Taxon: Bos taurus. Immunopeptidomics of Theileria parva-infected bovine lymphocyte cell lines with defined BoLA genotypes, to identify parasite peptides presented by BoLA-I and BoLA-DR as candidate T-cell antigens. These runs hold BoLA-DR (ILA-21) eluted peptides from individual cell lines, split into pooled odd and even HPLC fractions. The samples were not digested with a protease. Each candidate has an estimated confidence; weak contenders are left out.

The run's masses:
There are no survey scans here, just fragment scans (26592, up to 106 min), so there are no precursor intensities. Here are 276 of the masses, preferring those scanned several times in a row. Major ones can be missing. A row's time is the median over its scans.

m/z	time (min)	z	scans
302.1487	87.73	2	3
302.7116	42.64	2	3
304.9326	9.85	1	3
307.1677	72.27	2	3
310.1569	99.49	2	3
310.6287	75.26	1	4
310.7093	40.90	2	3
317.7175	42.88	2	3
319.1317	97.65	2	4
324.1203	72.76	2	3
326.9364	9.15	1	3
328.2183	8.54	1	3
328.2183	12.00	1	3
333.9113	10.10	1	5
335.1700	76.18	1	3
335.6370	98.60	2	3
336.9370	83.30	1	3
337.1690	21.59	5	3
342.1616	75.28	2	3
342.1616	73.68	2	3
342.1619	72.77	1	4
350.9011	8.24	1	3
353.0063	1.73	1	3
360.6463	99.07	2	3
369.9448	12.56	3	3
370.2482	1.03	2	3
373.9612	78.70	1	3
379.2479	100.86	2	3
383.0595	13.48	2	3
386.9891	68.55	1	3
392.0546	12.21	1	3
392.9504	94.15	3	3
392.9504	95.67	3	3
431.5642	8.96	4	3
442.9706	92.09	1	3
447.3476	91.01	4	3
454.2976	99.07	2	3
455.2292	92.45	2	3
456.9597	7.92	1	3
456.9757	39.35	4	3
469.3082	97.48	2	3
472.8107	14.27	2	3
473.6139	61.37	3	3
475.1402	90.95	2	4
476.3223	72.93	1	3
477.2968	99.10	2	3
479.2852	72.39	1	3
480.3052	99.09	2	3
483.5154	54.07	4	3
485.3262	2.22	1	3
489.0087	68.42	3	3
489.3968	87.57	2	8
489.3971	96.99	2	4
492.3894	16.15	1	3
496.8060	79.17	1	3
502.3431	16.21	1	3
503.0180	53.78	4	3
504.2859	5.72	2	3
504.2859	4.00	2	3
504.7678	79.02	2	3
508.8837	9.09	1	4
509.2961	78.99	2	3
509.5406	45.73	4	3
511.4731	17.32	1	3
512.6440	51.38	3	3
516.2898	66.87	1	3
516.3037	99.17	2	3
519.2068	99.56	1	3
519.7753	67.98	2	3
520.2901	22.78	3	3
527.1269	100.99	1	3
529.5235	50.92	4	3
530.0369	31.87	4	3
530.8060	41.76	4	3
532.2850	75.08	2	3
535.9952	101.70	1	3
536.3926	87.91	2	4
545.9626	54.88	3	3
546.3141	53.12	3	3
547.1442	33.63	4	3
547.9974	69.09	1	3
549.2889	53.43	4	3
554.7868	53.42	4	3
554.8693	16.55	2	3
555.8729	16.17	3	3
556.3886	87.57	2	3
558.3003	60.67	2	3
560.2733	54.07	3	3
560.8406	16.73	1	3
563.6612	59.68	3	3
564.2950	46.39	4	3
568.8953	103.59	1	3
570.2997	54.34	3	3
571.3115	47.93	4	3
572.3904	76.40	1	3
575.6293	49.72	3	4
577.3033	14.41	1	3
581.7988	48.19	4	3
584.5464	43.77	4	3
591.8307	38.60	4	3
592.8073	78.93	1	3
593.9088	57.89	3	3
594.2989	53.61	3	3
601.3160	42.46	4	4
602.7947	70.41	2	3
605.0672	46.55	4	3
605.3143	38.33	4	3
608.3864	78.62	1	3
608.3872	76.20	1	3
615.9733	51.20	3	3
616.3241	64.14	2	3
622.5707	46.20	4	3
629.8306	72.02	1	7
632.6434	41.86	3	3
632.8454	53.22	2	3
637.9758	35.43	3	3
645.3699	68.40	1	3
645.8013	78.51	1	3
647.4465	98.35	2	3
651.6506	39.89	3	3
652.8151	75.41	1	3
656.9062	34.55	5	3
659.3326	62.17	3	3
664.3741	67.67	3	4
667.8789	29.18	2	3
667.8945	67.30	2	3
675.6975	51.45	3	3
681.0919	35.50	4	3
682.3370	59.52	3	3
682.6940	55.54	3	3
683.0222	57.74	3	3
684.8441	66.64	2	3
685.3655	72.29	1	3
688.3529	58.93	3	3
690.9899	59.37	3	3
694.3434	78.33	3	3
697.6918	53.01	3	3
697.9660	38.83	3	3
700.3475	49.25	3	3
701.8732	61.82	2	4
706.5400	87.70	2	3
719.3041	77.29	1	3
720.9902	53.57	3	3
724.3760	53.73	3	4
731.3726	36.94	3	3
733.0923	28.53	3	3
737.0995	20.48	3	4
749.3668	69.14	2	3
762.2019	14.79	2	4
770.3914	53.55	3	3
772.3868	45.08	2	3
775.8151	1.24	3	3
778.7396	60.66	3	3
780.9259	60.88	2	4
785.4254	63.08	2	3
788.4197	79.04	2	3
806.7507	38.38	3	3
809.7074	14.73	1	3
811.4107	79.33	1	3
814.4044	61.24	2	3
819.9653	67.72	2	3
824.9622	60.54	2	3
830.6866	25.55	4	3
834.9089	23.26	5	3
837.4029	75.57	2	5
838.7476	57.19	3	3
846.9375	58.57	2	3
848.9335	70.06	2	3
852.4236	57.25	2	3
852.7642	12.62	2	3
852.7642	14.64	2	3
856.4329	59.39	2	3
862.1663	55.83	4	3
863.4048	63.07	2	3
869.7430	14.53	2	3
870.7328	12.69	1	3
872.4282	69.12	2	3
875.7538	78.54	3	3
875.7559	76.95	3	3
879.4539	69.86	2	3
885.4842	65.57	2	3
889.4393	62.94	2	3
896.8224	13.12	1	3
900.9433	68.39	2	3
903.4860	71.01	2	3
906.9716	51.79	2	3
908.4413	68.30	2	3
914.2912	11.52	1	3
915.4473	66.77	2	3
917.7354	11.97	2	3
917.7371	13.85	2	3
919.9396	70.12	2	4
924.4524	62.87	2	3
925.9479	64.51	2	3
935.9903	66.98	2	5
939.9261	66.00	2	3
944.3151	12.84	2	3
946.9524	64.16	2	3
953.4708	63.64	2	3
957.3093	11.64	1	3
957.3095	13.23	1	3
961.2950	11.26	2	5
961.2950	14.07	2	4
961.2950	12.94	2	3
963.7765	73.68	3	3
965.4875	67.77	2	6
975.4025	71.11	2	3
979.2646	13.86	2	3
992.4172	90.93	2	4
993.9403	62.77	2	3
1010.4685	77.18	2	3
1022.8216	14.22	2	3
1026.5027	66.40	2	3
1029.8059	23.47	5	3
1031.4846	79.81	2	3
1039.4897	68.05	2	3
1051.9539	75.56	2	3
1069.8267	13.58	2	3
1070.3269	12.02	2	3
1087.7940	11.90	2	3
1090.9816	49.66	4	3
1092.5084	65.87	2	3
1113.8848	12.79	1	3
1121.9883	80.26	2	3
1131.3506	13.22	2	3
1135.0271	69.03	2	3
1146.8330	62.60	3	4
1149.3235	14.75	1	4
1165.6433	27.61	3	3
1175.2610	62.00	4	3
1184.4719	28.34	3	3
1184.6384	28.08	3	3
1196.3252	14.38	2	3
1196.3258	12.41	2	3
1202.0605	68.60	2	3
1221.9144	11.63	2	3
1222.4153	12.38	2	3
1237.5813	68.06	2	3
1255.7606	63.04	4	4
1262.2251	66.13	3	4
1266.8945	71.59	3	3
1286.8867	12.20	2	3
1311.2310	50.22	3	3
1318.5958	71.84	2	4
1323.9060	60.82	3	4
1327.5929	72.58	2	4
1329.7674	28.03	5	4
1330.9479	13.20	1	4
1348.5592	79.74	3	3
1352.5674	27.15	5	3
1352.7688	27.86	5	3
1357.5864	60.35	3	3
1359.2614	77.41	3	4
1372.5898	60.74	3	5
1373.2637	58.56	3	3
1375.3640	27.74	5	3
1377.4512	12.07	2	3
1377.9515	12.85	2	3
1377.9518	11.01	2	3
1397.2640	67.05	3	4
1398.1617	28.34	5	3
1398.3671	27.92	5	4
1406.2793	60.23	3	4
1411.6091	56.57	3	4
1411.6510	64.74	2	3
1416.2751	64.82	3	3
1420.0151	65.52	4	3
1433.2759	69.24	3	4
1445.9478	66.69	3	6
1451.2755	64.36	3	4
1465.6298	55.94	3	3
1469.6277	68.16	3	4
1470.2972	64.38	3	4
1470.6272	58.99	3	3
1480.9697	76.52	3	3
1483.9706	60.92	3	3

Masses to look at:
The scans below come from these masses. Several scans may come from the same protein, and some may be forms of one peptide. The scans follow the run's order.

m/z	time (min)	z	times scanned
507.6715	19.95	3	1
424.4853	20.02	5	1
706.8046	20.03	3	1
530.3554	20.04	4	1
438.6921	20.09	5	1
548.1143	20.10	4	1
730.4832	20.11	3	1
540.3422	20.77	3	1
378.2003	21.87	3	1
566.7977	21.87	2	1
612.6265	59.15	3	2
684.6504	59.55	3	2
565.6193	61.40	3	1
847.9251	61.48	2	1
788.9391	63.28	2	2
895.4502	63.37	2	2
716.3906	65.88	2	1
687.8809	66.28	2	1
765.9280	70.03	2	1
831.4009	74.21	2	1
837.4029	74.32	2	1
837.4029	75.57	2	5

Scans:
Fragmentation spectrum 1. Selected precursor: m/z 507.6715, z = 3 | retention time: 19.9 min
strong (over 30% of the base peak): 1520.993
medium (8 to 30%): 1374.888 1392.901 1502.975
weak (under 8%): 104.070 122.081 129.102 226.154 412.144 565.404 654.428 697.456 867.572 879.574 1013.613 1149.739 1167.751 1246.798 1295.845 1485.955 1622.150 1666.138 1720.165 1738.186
Likeliest peptide: KPKTAKPKAAKPKK 99%
Protein: H1.4 linker histone, cluster member (H1-4, G3MWV5)
Ions assigned: [(1520.99, "parent"), (1392.90, "y_13"), (1374.89, "b_13"), (1295.85, "y_12"), (129.10, "y_1-H2O"), (867.57, "y_8"), (1167.75, "y_11"), (226.15, "b_2"), (1149.74, "b_11"), (1246.80, "b_12"), (879.57, "b_8"), (654.43, "b_6")]

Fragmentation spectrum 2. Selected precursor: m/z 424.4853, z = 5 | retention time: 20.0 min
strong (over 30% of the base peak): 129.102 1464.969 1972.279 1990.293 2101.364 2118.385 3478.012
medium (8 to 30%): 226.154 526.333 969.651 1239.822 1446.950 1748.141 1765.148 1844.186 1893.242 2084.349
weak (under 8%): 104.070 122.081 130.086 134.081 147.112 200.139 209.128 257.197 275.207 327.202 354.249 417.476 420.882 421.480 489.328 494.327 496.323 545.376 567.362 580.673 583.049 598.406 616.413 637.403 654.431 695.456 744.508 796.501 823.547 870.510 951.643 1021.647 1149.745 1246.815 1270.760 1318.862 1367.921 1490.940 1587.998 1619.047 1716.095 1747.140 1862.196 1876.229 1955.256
Relative to scan 1, the neutral mass is about 597.40 Da heavier. The peaks in common include that scan's b_2, b_6 and b_11. Moved by the same mass: that scan's b_12 to 1844.19 (b_18 here), b_13 to 1972.28 (b_19 here), y_8 to 1464.97 (y_14 here), y_11 to 1765.15 (y_17 here), y_12 to 1893.24 (y_18 here).
Likeliest peptide: KPKTAKPKAAKPKKAAAKKK 99%
Protein: H1.4 linker histone, cluster member (H1-4, G3MWV5)
Ions assigned: [(1990.29, "y_19"), (2118.39, "parent"), (1972.28, "b_19"), (1464.97, "y_14"), (129.10, "y_1-H2O"), (1893.24, "y_18"), (1765.15, "y_17"), (969.65, "y_9"), (1239.82, "y_12"), (226.15, "b_2"), (526.33, "b_5"), (1844.19, "b_18"), (1021.65, "b_10"), (616.41, "y_6"), (1716.10, "b_17"), (1876.23, "y_18-NH3"), (744.51, "y_7"), (1955.26, "b_19-NH3"), (1149.75, "b_11"), (496.32, "internal-PKAAK"), (654.43, "b_6"), (1367.92, "y_13"), (637.40, "b_6-NH3"), (147.11, "y_1"), (545.38, "y_5"), (130.09, "y_1-NH3"), (420.88, "parent-H2O^5"), (275.21, "y_2"), (200.14, "internal-AK"), (257.20, "y_2-H2O"), (567.36, "internal-PKKAAA"), (354.25, "b_3"), (209.13, "b_2-NH3"), (327.20, "internal-PKT"), (1747.14, "y_17-H2O")]

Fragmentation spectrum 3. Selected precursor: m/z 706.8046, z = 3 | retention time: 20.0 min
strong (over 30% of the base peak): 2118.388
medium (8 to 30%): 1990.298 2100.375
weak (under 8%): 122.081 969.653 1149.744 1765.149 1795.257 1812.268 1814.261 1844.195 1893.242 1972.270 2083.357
The same neutral mass as scan 2, at another charge and at about the same time. The peaks in common include scan 2's b_11, b_18, b_19, y_9, y_17, y_18 and y_19.
Likeliest peptide: KPKTAKPKAAKPKKAAAKKK 90%
Protein: H1.4 linker histone, cluster member (H1-4, G3MWV5)
Ions assigned: [(2118.39, "parent"), (1990.30, "y_19"), (1972.27, "b_19"), (1893.24, "y_18"), (1149.74, "b_11"), (969.65, "y_9"), (1765.15, "y_17"), (1844.20, "b_18")]

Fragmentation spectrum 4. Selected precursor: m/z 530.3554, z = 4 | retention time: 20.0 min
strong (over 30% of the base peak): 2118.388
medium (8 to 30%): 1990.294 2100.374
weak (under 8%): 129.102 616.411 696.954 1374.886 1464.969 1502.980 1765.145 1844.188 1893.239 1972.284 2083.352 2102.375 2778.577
The same neutral mass as scan 3, in a different charge state and at about the same time. Recurring here: that scan's b_18, b_19, y_17, y_18 and y_19.
Likeliest peptide: KPKTAKPKAAKPKKAAAKKK 90%
Protein: H1.4 linker histone, cluster member (H1-4, G3MWV5)
Ions assigned: [(2118.39, "parent"), (1990.29, "y_19"), (1972.28, "b_19"), (1844.19, "b_18"), (1374.89, "b_13"), (1893.24, "y_18"), (1464.97, "y_14"), (1502.98, "b_14"), (129.10, "y_1-H2O"), (1765.15, "y_17"), (616.41, "y_6")]

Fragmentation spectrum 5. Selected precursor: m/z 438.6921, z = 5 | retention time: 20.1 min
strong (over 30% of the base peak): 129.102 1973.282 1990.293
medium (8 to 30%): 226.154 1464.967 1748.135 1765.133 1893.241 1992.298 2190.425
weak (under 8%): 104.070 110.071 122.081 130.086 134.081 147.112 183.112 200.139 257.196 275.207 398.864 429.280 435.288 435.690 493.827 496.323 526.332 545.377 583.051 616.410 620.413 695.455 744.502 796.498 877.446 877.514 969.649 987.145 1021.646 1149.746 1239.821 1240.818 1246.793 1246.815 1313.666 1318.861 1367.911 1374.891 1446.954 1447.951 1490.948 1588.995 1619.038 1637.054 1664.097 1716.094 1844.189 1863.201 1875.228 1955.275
Relative to scan 4, the neutral mass is about 71.03 Da heavier. Shared peaks include that scan's y_6, y_14, y_17, y_18 and y_19.
Likeliest peptide: AKPKTAKPKAAKPKKAAAKKK 99%
Protein: H1.4 linker histone, cluster member (H1-4, G3MWV5)
Ions assigned: [(1990.29, "y_19"), (129.10, "y_1-H2O"), (1973.28, "y_19-NH3"), (1765.13, "y_17"), (1464.97, "y_14"), (1893.24, "y_18"), (226.15, "internal-KP"), (1875.23, "y_18-H2O"), (969.65, "y_9"), (1021.65, "b_10"), (200.14, "b_2"), (616.41, "y_6"), (1716.09, "b_17"), (1447.95, "y_14-NH3"), (526.33, "b_5"), (744.50, "y_7"), (496.32, "internal-PKAAK"), (620.41, "y_12++"), (987.15, "y_19-NH3++"), (435.29, "parent-NH3^5"), (147.11, "y_1"), (1664.10, "y_16"), (1367.91, "y_13"), (1239.82, "y_12"), (398.86, "y_19^5"), (130.09, "y_1-NH3"), (275.21, "y_2"), (257.20, "y_2-H2O"), (545.38, "y_5"), (183.11, "b_2-NH3"), (429.28, "internal-KTAK")]

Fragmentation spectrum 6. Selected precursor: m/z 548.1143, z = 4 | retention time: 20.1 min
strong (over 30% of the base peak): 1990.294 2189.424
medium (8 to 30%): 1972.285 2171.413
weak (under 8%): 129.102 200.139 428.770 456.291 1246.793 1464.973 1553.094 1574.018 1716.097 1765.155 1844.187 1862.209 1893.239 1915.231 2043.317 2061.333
The same neutral mass as scan 5, at another charge and at about the same time. Shared peaks include that scan's b_2, b_17, y_14, y_17, y_18 and y_19.
Likeliest peptide: AKPKTAKPKAAKPKKAAAKKK 90%
Protein: H1.4 linker histone, cluster member (H1-4, G3MWV5)
Ions assigned: [(2189.42, "parent"), (1990.29, "y_19"), (1972.29, "y_19-H2O"), (129.10, "y_1-H2O"), (2043.32, "b_20"), (1765.16, "y_17"), (1464.97, "y_14"), (200.14, "b_2"), (1574.02, "b_15"), (1893.24, "y_18"), (1716.10, "b_17"), (1915.23, "b_19")]

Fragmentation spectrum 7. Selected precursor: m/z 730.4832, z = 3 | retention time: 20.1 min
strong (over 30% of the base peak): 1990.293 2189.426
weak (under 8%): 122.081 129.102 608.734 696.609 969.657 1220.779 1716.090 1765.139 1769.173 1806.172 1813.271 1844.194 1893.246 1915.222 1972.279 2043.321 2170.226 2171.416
Same neutral mass as scan 6, at another charge and at about the same time. Shared peaks include that scan's b_17, b_19, b_20, y_17, y_18 and y_19.
Likeliest peptide: AKPKTAKPKAAKPKKAAAKKK 90%
Protein: H1.4 linker histone, cluster member (H1-4, G3MWV5)
Ions assigned: [(2189.43, "parent"), (1990.29, "y_19"), (2043.32, "b_20"), (1972.28, "y_19-H2O"), (1765.14, "y_17"), (969.66, "y_9"), (1915.22, "b_19"), (1220.78, "b_12"), (129.10, "y_1-H2O"), (1893.25, "y_18"), (1716.09, "b_17")]

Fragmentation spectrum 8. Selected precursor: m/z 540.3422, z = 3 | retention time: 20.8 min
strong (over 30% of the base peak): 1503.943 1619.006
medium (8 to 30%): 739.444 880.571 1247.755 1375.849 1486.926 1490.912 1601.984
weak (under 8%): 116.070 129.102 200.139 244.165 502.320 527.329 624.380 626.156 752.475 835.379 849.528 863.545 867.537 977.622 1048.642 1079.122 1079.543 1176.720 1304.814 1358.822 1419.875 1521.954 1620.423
Likeliest peptide: KAGAAKPKKPAGAAKKP 99%
Protein: H1.4 linker histone, cluster member (H1-4, G3MWV5)
Ions assigned: [(1619.01, "parent"), (1503.94, "b_16"), (1375.85, "b_15"), (880.57, "b_9"), (1247.76, "b_14"), (739.44, "y_8"), (1490.91, "y_16"), (1486.93, "b_16-NH3"), (1419.88, "y_15"), (116.07, "y_1"), (244.17, "y_2"), (977.62, "b_10"), (527.33, "b_6"), (1176.72, "b_13"), (624.38, "b_7"), (867.54, "y_9"), (752.48, "b_8"), (1358.82, "b_15-NH3"), (863.55, "b_9-NH3"), (200.14, "b_2")]

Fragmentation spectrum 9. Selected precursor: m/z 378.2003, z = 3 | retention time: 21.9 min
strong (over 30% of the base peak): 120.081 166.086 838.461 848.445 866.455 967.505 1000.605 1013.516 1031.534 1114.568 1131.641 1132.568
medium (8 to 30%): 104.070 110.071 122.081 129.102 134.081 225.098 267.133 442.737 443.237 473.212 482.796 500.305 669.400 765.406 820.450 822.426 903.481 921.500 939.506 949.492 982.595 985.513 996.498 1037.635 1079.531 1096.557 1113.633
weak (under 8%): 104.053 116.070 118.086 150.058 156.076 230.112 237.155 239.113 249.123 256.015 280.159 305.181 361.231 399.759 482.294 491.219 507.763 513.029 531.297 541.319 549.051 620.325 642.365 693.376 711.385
Likeliest peptide: TQRQKSHTF 98%
Protein: Nuclear receptor coactivator (NCOA3, F1MVD0)
Ions assigned: [(866.46, "b_7"), (838.46, "a_7"), (120.08, "imm(F)"), (967.51, "b_8"), (166.09, "y_1"), (848.45, "b_7-H2O"), (1013.52, "y_8-H2O"), (1031.53, "y_8"), (939.51, "a_8"), (267.13, "y_2"), (949.49, "b_8-H2O"), (110.07, "imm(H)"), (443.24, "y_7-H2O++"), (903.48, "y_7"), (473.21, "y_4-H2O"), (711.39, "b_6-H2O"), (642.37, "b_5"), (491.22, "y_4"), (541.32, "internal-QRQK"), (249.12, "y_2-H2O"), (230.11, "b_2")]

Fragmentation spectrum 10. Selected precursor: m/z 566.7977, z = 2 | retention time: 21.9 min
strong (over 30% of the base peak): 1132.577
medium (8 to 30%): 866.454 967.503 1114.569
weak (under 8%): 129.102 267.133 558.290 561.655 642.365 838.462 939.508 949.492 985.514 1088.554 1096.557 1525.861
Same neutral mass as scan 9, in a different charge state and at about the same time. The peaks in common include scan 9's b_5, b_7, b_8 and y_2.
Likeliest peptide: TQRQKSHTF 90%
Protein: Nuclear receptor coactivator (NCOA3, F1MVD0)
Ions assigned: [(866.45, "b_7"), (967.50, "b_8"), (949.49, "b_8-H2O"), (838.46, "a_7"), (642.37, "b_5"), (939.51, "a_8"), (267.13, "y_2"), (558.29, "parent-NH3++")]

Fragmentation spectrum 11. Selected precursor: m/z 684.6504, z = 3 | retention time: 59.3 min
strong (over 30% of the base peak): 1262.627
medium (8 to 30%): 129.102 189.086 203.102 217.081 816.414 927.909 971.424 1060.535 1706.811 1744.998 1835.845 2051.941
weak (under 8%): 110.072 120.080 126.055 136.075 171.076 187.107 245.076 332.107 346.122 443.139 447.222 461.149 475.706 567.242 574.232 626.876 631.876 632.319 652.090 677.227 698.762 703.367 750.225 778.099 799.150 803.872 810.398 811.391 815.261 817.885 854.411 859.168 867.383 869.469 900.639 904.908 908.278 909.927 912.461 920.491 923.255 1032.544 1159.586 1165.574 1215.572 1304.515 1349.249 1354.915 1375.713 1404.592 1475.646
Likeliest peptide: SEESDEIPPFHSLHPFPS 90%
Protein: Amyloid beta precursor like protein 2 (APLP2, F1N226)
Ions assigned: [(1262.63, "y_11"), (217.08, "b_2"), (1706.81, "y_15"), (203.10, "y_2"), (189.09, "a_2"), (1835.85, "y_16"), (332.11, "internal-ESD"), (1375.71, "y_12"), (461.15, "internal-EESD"), (1165.57, "y_10"), (346.12, "b_3"), (110.07, "imm(H)"), (447.22, "y_4"), (120.08, "imm(F)"), (810.40, "y_14++"), (677.23, "b_6"), (245.08, "internal-DE")]

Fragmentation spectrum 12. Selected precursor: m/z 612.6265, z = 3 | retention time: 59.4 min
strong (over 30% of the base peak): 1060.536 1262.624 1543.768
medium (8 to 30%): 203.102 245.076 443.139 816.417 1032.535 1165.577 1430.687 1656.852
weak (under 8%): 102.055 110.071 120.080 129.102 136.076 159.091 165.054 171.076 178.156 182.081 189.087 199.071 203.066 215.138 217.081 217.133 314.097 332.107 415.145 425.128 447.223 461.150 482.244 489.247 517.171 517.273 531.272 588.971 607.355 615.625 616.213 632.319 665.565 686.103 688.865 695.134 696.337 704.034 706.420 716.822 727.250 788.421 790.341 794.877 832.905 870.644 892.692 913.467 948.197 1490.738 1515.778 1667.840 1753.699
Relative to scan 11, this peptide measures about 216.07 Da lighter. Recurring here: scan 11's y_2, y_4, y_10 and y_11. Shifted by that mass: that scan's b_6 to 461.15 (b_4 here).
Likeliest peptide: ESDEIPPFHSLHPFPS 90%
Protein: Amyloid beta precursor like protein 2 (APLP2, F1N226)
Ions assigned: [(1262.62, "y_11"), (203.10, "y_2"), (443.14, "b_4-H2O"), (1165.58, "y_10"), (245.08, "internal-DE"), (314.10, "b_3-H2O"), (332.11, "b_3"), (447.22, "y_4"), (102.06, "a_1"), (461.15, "b_4"), (199.07, "b_2-H2O"), (120.08, "imm(F)"), (110.07, "imm(H)"), (217.08, "b_2"), (189.09, "a_2"), (203.07, "internal-SD")]

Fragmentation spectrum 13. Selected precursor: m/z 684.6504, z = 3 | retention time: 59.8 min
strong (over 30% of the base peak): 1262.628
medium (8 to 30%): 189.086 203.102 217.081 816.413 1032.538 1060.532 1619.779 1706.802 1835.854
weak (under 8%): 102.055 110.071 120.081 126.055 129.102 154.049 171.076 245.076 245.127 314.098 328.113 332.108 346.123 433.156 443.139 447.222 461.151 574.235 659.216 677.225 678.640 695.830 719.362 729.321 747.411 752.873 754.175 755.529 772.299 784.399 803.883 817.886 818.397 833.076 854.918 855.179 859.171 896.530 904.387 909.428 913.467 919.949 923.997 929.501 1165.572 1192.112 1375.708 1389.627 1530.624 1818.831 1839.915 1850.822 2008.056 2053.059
Same precursor as scan 11. Shared peaks include that scan's b_6, y_2, y_4, y_10, y_11, y_12, y_15 and y_16.
Likeliest peptide: SEESDEIPPFHSLHPFPS 99%
Protein: Amyloid beta precursor like protein 2 (APLP2, F1N226)
Ions assigned: [(1262.63, "y_11"), (217.08, "b_2"), (203.10, "y_2"), (1835.85, "y_16"), (189.09, "a_2"), (1706.80, "y_15"), (1619.78, "y_14"), (1165.57, "y_10"), (332.11, "internal-ESD"), (346.12, "b_3"), (1375.71, "y_12"), (447.22, "y_4"), (461.15, "internal-EESD"), (677.23, "b_6"), (659.22, "b_6-H2O"), (245.08, "internal-DE"), (772.30, "b_7-H2O"), (909.43, "y_16-H2O++"), (433.16, "b_4"), (120.08, "imm(F)"), (719.36, "internal-PFHSLH"), (314.10, "internal-ESD-H2O"), (110.07, "imm(H)"), (678.64, "parent-H2O+++"), (784.40, "y_7"), (102.06, "imm(E)"), (245.13, "internal-PF"), (328.11, "b_3-H2O")]

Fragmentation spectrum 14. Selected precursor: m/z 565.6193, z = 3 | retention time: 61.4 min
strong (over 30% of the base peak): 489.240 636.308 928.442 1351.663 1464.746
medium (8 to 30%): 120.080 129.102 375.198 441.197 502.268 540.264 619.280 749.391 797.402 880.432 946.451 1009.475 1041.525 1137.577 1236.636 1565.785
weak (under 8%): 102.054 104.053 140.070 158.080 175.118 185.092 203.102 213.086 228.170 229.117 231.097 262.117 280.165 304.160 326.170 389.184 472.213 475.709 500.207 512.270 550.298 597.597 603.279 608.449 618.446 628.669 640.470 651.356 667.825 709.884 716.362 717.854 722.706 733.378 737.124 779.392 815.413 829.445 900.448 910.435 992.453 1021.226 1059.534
Likeliest peptide: ETLDVKEMIFNAER 99%
Protein: Amyloid beta precursor like protein 2 (APLP2, F1N226)
Ions assigned: [(636.31, "y_5"), (928.44, "b_8-H2O"), (1464.75, "y_12"), (489.24, "y_4"), (1351.66, "y_11"), (797.40, "b_7-H2O"), (1137.58, "y_9"), (1236.64, "y_10"), (120.08, "imm(F)"), (1009.48, "y_8"), (749.39, "y_6"), (1041.53, "b_9-H2O"), (375.20, "y_3"), (1565.79, "y_13"), (880.43, "y_7"), (502.27, "internal-KEMI"), (441.20, "b_4-H2O"), (946.45, "b_8"), (540.26, "b_5-H2O"), (619.28, "y_5-NH3"), (203.10, "a_2"), (213.09, "b_2-H2O"), (231.10, "b_2"), (304.16, "y_2"), (175.12, "y_1"), (815.41, "b_7"), (104.05, "imm(M)"), (1059.53, "b_9"), (472.21, "y_4-NH3"), (262.12, "internal-FN"), (326.17, "b_3-H2O"), (667.83, "y_11-NH3++"), (229.12, "internal-LD"), (228.17, "internal-VK"), (389.18, "internal-KEM"), (102.05, "a_1"), (992.45, "y_8-NH3")]

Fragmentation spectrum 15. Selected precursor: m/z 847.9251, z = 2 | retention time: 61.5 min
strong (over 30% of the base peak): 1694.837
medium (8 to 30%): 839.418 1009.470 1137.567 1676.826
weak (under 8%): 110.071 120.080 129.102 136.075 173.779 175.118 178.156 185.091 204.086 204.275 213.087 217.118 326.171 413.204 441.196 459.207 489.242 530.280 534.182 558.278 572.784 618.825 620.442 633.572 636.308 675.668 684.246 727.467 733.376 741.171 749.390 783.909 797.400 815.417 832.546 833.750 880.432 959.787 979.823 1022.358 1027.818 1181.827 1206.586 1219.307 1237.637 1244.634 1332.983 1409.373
The same neutral mass as scan 14, at another charge and at about the same time. The peaks in common include scan 14's b_7, y_1, y_4, y_5, y_6, y_7, y_8 and y_9.
Likeliest peptide: ETLDVKEMIFNAER 99%
Protein: Amyloid beta precursor like protein 2 (APLP2, F1N226)
Ions assigned: [(1694.84, "parent"), (1137.57, "y_9"), (1009.47, "y_8"), (839.42, "parent-NH3++"), (880.43, "y_7"), (636.31, "y_5"), (459.21, "b_4"), (441.20, "b_4-H2O"), (797.40, "b_7-H2O"), (1206.59, "b_10"), (749.39, "y_6"), (558.28, "b_5"), (530.28, "b_9++"), (618.83, "y_10++"), (815.42, "b_7"), (326.17, "b_3-H2O"), (175.12, "y_1"), (489.24, "y_4"), (120.08, "imm(F)"), (213.09, "b_2-H2O")]

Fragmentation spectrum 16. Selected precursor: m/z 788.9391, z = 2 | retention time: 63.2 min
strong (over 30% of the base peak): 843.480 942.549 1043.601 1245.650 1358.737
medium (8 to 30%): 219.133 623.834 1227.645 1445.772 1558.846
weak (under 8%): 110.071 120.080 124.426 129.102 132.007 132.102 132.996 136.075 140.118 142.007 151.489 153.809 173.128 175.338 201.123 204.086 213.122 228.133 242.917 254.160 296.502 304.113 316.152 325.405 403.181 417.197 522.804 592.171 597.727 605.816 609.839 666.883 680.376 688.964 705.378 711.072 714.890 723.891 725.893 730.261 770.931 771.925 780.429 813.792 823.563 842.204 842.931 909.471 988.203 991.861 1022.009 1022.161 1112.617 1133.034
Likeliest peptide: RPPGPPLQVTSDLSL 98%
Protein: Formin like 1 (FMNL1, F1MGX4)
Ions assigned: [(1245.65, "b_12"), (942.55, "b_9"), (1358.74, "b_13"), (1043.60, "b_10"), (843.48, "b_8"), (1445.77, "b_14"), (1227.65, "b_12-H2O"), (219.13, "y_2"), (201.12, "y_2-H2O"), (1112.62, "b_11-H2O"), (254.16, "b_2"), (304.11, "internal-TSD"), (780.43, "parent-NH3++"), (403.18, "internal-VTSD"), (316.15, "internal-SDL"), (417.20, "internal-TSDL"), (228.13, "internal-QV"), (132.10, "y_1")]

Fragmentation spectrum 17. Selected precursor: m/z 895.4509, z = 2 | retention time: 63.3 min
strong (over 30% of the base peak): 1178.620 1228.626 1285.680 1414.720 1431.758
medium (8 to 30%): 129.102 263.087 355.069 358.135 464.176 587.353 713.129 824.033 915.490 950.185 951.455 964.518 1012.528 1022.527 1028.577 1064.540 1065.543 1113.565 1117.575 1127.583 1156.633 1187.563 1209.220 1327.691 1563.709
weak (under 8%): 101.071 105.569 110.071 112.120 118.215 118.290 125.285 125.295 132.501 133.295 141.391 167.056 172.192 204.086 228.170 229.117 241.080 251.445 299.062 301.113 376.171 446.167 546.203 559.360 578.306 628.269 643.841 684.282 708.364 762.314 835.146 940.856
Likeliest peptide: KVPYVAQEIQEEIDE 99%
Protein: Amyloid beta precursor like protein 2 (APLP2, F1N226)
Ions assigned: [(1414.72, "b_12"), (1285.68, "b_11"), (1028.58, "b_9"), (263.09, "y_2"), (587.35, "b_5"), (1156.63, "b_10"), (915.49, "b_8"), (762.31, "y_6"), (228.17, "b_2"), (559.36, "a_5"), (376.17, "y_3"), (101.07, "imm(Q)")]

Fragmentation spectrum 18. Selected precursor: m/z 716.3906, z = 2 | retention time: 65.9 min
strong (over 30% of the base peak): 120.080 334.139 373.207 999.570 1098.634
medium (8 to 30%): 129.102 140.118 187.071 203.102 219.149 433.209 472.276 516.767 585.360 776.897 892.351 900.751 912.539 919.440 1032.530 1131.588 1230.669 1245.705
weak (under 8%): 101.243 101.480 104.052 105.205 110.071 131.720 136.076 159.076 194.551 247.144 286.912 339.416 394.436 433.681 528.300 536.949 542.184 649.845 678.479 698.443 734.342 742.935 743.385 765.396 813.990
Likeliest peptide: GEFVSDVLLVPEK 99%
Protein: Amyloid beta precursor like protein 2 (APLP2, F1N226)
Ions assigned: [(999.57, "y_9"), (373.21, "y_3"), (334.14, "b_3"), (1098.63, "y_10"), (120.08, "imm(F)"), (472.28, "y_4"), (129.10, "y_1-H2O"), (187.07, "b_2"), (219.15, "internal-FV-CO"), (585.36, "y_5"), (912.54, "y_8"), (1245.71, "y_11"), (433.21, "b_4"), (698.44, "y_6"), (159.08, "a_2"), (247.14, "internal-FV")]

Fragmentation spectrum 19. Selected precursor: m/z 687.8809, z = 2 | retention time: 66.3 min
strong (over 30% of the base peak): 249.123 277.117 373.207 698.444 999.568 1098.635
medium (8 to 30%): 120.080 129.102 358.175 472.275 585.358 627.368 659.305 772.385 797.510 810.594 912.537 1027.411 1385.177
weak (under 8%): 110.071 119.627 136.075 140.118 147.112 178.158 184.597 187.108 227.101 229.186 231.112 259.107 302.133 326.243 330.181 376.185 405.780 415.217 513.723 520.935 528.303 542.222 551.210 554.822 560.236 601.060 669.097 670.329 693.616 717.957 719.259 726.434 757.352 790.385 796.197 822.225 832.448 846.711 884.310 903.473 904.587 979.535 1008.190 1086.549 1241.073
Against scan 18, this peptide measures about 57.02 Da lighter. Recurring here: scan 18's y_3, y_4, y_5, y_6, y_8, y_9 and y_10. Moved by the same mass: scan 18's b_3 to 277.12 (b_2 here), b_4 to 376.19 (b_3 here).
Likeliest peptide: EFVSDVLLVPEK 99%
Protein: Amyloid beta precursor like protein 2 (APLP2, F1N226)
Ions assigned: [(999.57, "y_9"), (373.21, "y_3"), (1098.64, "y_10"), (249.12, "a_2"), (698.44, "y_6"), (277.12, "b_2"), (472.28, "y_4"), (912.54, "y_8"), (797.51, "y_7"), (659.31, "b_6-H2O"), (358.18, "b_3-H2O"), (129.10, "y_1-H2O"), (772.39, "b_7-H2O"), (585.36, "y_5"), (120.08, "imm(F)"), (259.11, "b_2-H2O"), (903.47, "b_8"), (147.11, "y_1"), (560.24, "b_5-H2O"), (302.13, "internal-VSD"), (326.24, "internal-VLL"), (376.19, "b_3"), (415.22, "internal-SDVL"), (227.10, "internal-PE"), (187.11, "internal-VS")]

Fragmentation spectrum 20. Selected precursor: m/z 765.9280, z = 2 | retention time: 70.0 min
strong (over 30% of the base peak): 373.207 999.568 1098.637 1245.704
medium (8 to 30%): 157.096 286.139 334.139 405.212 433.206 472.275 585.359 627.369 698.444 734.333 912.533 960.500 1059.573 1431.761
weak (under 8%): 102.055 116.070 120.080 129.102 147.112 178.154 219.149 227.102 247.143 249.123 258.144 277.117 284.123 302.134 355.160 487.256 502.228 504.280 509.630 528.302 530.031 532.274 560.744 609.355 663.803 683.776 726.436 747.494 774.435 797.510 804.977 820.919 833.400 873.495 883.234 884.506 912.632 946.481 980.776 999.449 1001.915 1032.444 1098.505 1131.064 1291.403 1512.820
Against scan 18, this peptide measures about 99.07 Da heavier. Shared peaks include that scan's y_3, y_4, y_5, y_6, y_8, y_9, y_10 and y_11. Moved by the same mass: that scan's b_2 to 286.14 (b_3 here), b_3 to 433.21 (b_4 here), b_4 to 532.27 (b_5 here).
Likeliest peptide: VGEFVSDVLLVPEK 99%
Protein: Amyloid beta precursor like protein 2 (APLP2, F1N226)
Ions assigned: [(999.57, "y_9"), (373.21, "y_3"), (1098.64, "y_10"), (1245.70, "y_11"), (433.21, "b_4"), (1059.57, "b_10"), (286.14, "b_3"), (472.28, "y_4"), (1431.76, "y_13"), (912.53, "y_8"), (698.44, "y_6"), (334.14, "internal-GEF"), (405.21, "a_4"), (585.36, "y_5"), (734.33, "b_7"), (157.10, "b_2"), (504.28, "a_5"), (277.12, "internal-EF"), (797.51, "y_7"), (946.48, "b_9"), (129.10, "a_2"), (532.27, "b_5"), (227.10, "internal-PE"), (258.14, "a_3"), (833.40, "b_8"), (247.14, "internal-FV"), (147.11, "y_1"), (219.15, "internal-FV-CO"), (284.12, "internal-VSD-H2O"), (120.08, "imm(F)"), (302.13, "internal-VSD"), (249.12, "internal-EF-CO"), (102.06, "imm(E)")]

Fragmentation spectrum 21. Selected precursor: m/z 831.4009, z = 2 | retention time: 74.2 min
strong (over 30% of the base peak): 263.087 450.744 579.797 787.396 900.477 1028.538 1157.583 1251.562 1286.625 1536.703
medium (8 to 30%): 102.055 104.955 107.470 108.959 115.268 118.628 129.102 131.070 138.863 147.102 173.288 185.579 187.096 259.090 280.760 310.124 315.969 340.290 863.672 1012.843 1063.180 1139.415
Relative to scan 17, the neutral mass is about 128.10 Da lighter. The peaks in common include that scan's y_2. Moved by the same mass: scan 17's b_8 to 787.40 (b_7 here), b_9 to 900.48 (b_8 here), b_10 to 1028.54 (b_9 here), b_11 to 1157.58 (b_10 here), b_12 to 1286.63 (b_11 here).
Likeliest peptide: VPYVAQEIQEEIDE 90%
Protein: Amyloid beta precursor like protein 2 (APLP2, F1N226)
Ions assigned: [(1286.63, "b_11"), (900.48, "b_8"), (1028.54, "b_9"), (263.09, "y_2"), (787.40, "b_7"), (1157.58, "b_10"), (259.09, "internal-EE"), (102.06, "imm(E)")]

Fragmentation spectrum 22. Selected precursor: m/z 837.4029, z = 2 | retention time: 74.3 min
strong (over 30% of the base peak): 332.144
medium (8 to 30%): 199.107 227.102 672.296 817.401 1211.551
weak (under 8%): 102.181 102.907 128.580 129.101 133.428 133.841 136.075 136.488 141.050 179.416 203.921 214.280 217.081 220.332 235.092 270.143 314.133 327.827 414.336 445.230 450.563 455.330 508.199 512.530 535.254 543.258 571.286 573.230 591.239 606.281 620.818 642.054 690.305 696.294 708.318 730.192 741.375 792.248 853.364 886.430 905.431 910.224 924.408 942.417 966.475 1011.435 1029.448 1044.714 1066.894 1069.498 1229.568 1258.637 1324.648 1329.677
Likeliest peptide: ESGSFTVYASVTLPES 99%
Protein: Signaling lymphocytic activation molecule family member 1 (SLAMF1, Q1RML5)
Ions assigned: [(332.14, "y_3"), (227.10, "internal-PE"), (1211.55, "b_12-H2O"), (199.11, "internal-PE-CO"), (445.23, "y_4"), (690.31, "b_7-H2O"), (1029.45, "b_10"), (314.13, "y_3-H2O"), (1011.44, "b_10-H2O"), (942.42, "b_9"), (217.08, "b_2"), (924.41, "b_9-H2O"), (708.32, "b_7"), (235.09, "y_2"), (966.48, "y_9"), (1229.57, "b_12"), (1324.65, "b_13-H2O"), (591.24, "b_6-H2O"), (853.36, "b_8-H2O"), (508.20, "b_5"), (136.08, "imm(Y)")]

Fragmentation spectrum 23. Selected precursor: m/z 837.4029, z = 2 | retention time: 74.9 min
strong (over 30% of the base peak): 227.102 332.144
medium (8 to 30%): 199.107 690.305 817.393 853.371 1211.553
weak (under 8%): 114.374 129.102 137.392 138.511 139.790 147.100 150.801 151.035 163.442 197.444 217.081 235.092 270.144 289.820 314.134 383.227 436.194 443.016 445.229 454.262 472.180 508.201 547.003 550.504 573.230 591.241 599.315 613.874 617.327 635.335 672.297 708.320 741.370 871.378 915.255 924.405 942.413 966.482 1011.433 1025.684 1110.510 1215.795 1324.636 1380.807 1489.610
Same precursor as scan 22. The peaks in common include scan 22's b_2, b_5, b_7, b_9, y_2, y_3, y_4 and y_9.
Likeliest peptide: ESGSFTVYASVTLPES 99%
Protein: Signaling lymphocytic activation molecule family member 1 (SLAMF1, Q1RML5)
Ions assigned: [(332.14, "y_3"), (227.10, "internal-PE"), (1211.55, "b_12-H2O"), (690.31, "b_7-H2O"), (853.37, "b_8-H2O"), (199.11, "internal-PE-CO"), (1011.43, "b_10-H2O"), (314.13, "y_3-H2O"), (445.23, "y_4"), (708.32, "b_7"), (924.41, "b_9-H2O"), (235.09, "y_2"), (1324.64, "b_13-H2O"), (217.08, "b_2"), (942.41, "b_9"), (871.38, "b_8"), (1110.51, "b_11-H2O"), (508.20, "b_5"), (966.48, "y_9"), (591.24, "b_6-H2O")]

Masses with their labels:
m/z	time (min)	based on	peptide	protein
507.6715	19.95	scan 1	KPKTAKPKAAKPKK	H1-4
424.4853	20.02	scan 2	KPKTAKPKAAKPKKAAAKKK	H1-4
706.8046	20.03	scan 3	KPKTAKPKAAKPKKAAAKKK	H1-4
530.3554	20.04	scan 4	KPKTAKPKAAKPKKAAAKKK	H1-4
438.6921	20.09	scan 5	AKPKTAKPKAAKPKKAAAKKK	H1-4
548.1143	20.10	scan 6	AKPKTAKPKAAKPKKAAAKKK	H1-4
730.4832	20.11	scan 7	AKPKTAKPKAAKPKKAAAKKK	H1-4
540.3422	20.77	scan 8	KAGAAKPKKPAGAAKKP	H1-4
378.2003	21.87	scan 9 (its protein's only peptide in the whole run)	TQRQKSHTF	NCOA3 (rests on one peptide)
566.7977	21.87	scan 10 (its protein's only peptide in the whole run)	TQRQKSHTF	NCOA3 (rests on one peptide)
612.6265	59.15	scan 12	ESDEIPPFHSLHPFPS	APLP2
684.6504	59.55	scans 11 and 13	SEESDEIPPFHSLHPFPS	APLP2
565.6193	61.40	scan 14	ETLDVKEMIFNAER	APLP2
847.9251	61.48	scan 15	ETLDVKEMIFNAER	APLP2
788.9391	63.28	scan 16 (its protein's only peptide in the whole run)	RPPGPPLQVTSDLSL	FMNL1 (rests on one peptide)
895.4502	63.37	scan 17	KVPYVAQEIQEEIDE	APLP2
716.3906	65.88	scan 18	GEFVSDVLLVPEK	APLP2
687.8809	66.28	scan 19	EFVSDVLLVPEK	APLP2
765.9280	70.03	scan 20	VGEFVSDVLLVPEK	APLP2
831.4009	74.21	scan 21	VPYVAQEIQEEIDE	APLP2
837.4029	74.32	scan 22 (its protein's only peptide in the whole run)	ESGSFTVYASVTLPES	SLAMF1 (rests on one peptide)
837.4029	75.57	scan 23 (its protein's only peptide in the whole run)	ESGSFTVYASVTLPES	SLAMF1 (rests on one peptide)

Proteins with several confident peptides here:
- Scans 1, 2, 3, 4, 5, 6, 7 and 8: 4 peptides of H1.4 linker histone, cluster member (H1-4, G3MWV5). These scans cover residues 122-138 and 199-219 of its 219 residues.
- Scans 11, 12, 13, 14, 15, 17, 18, 19, 20 and 21: 8 peptides of Amyloid beta precursor like protein 2 (APLP2, F1N226). These scans cover residues 135-148, 553-567, 594-611 and 661-674 of its 767 residues.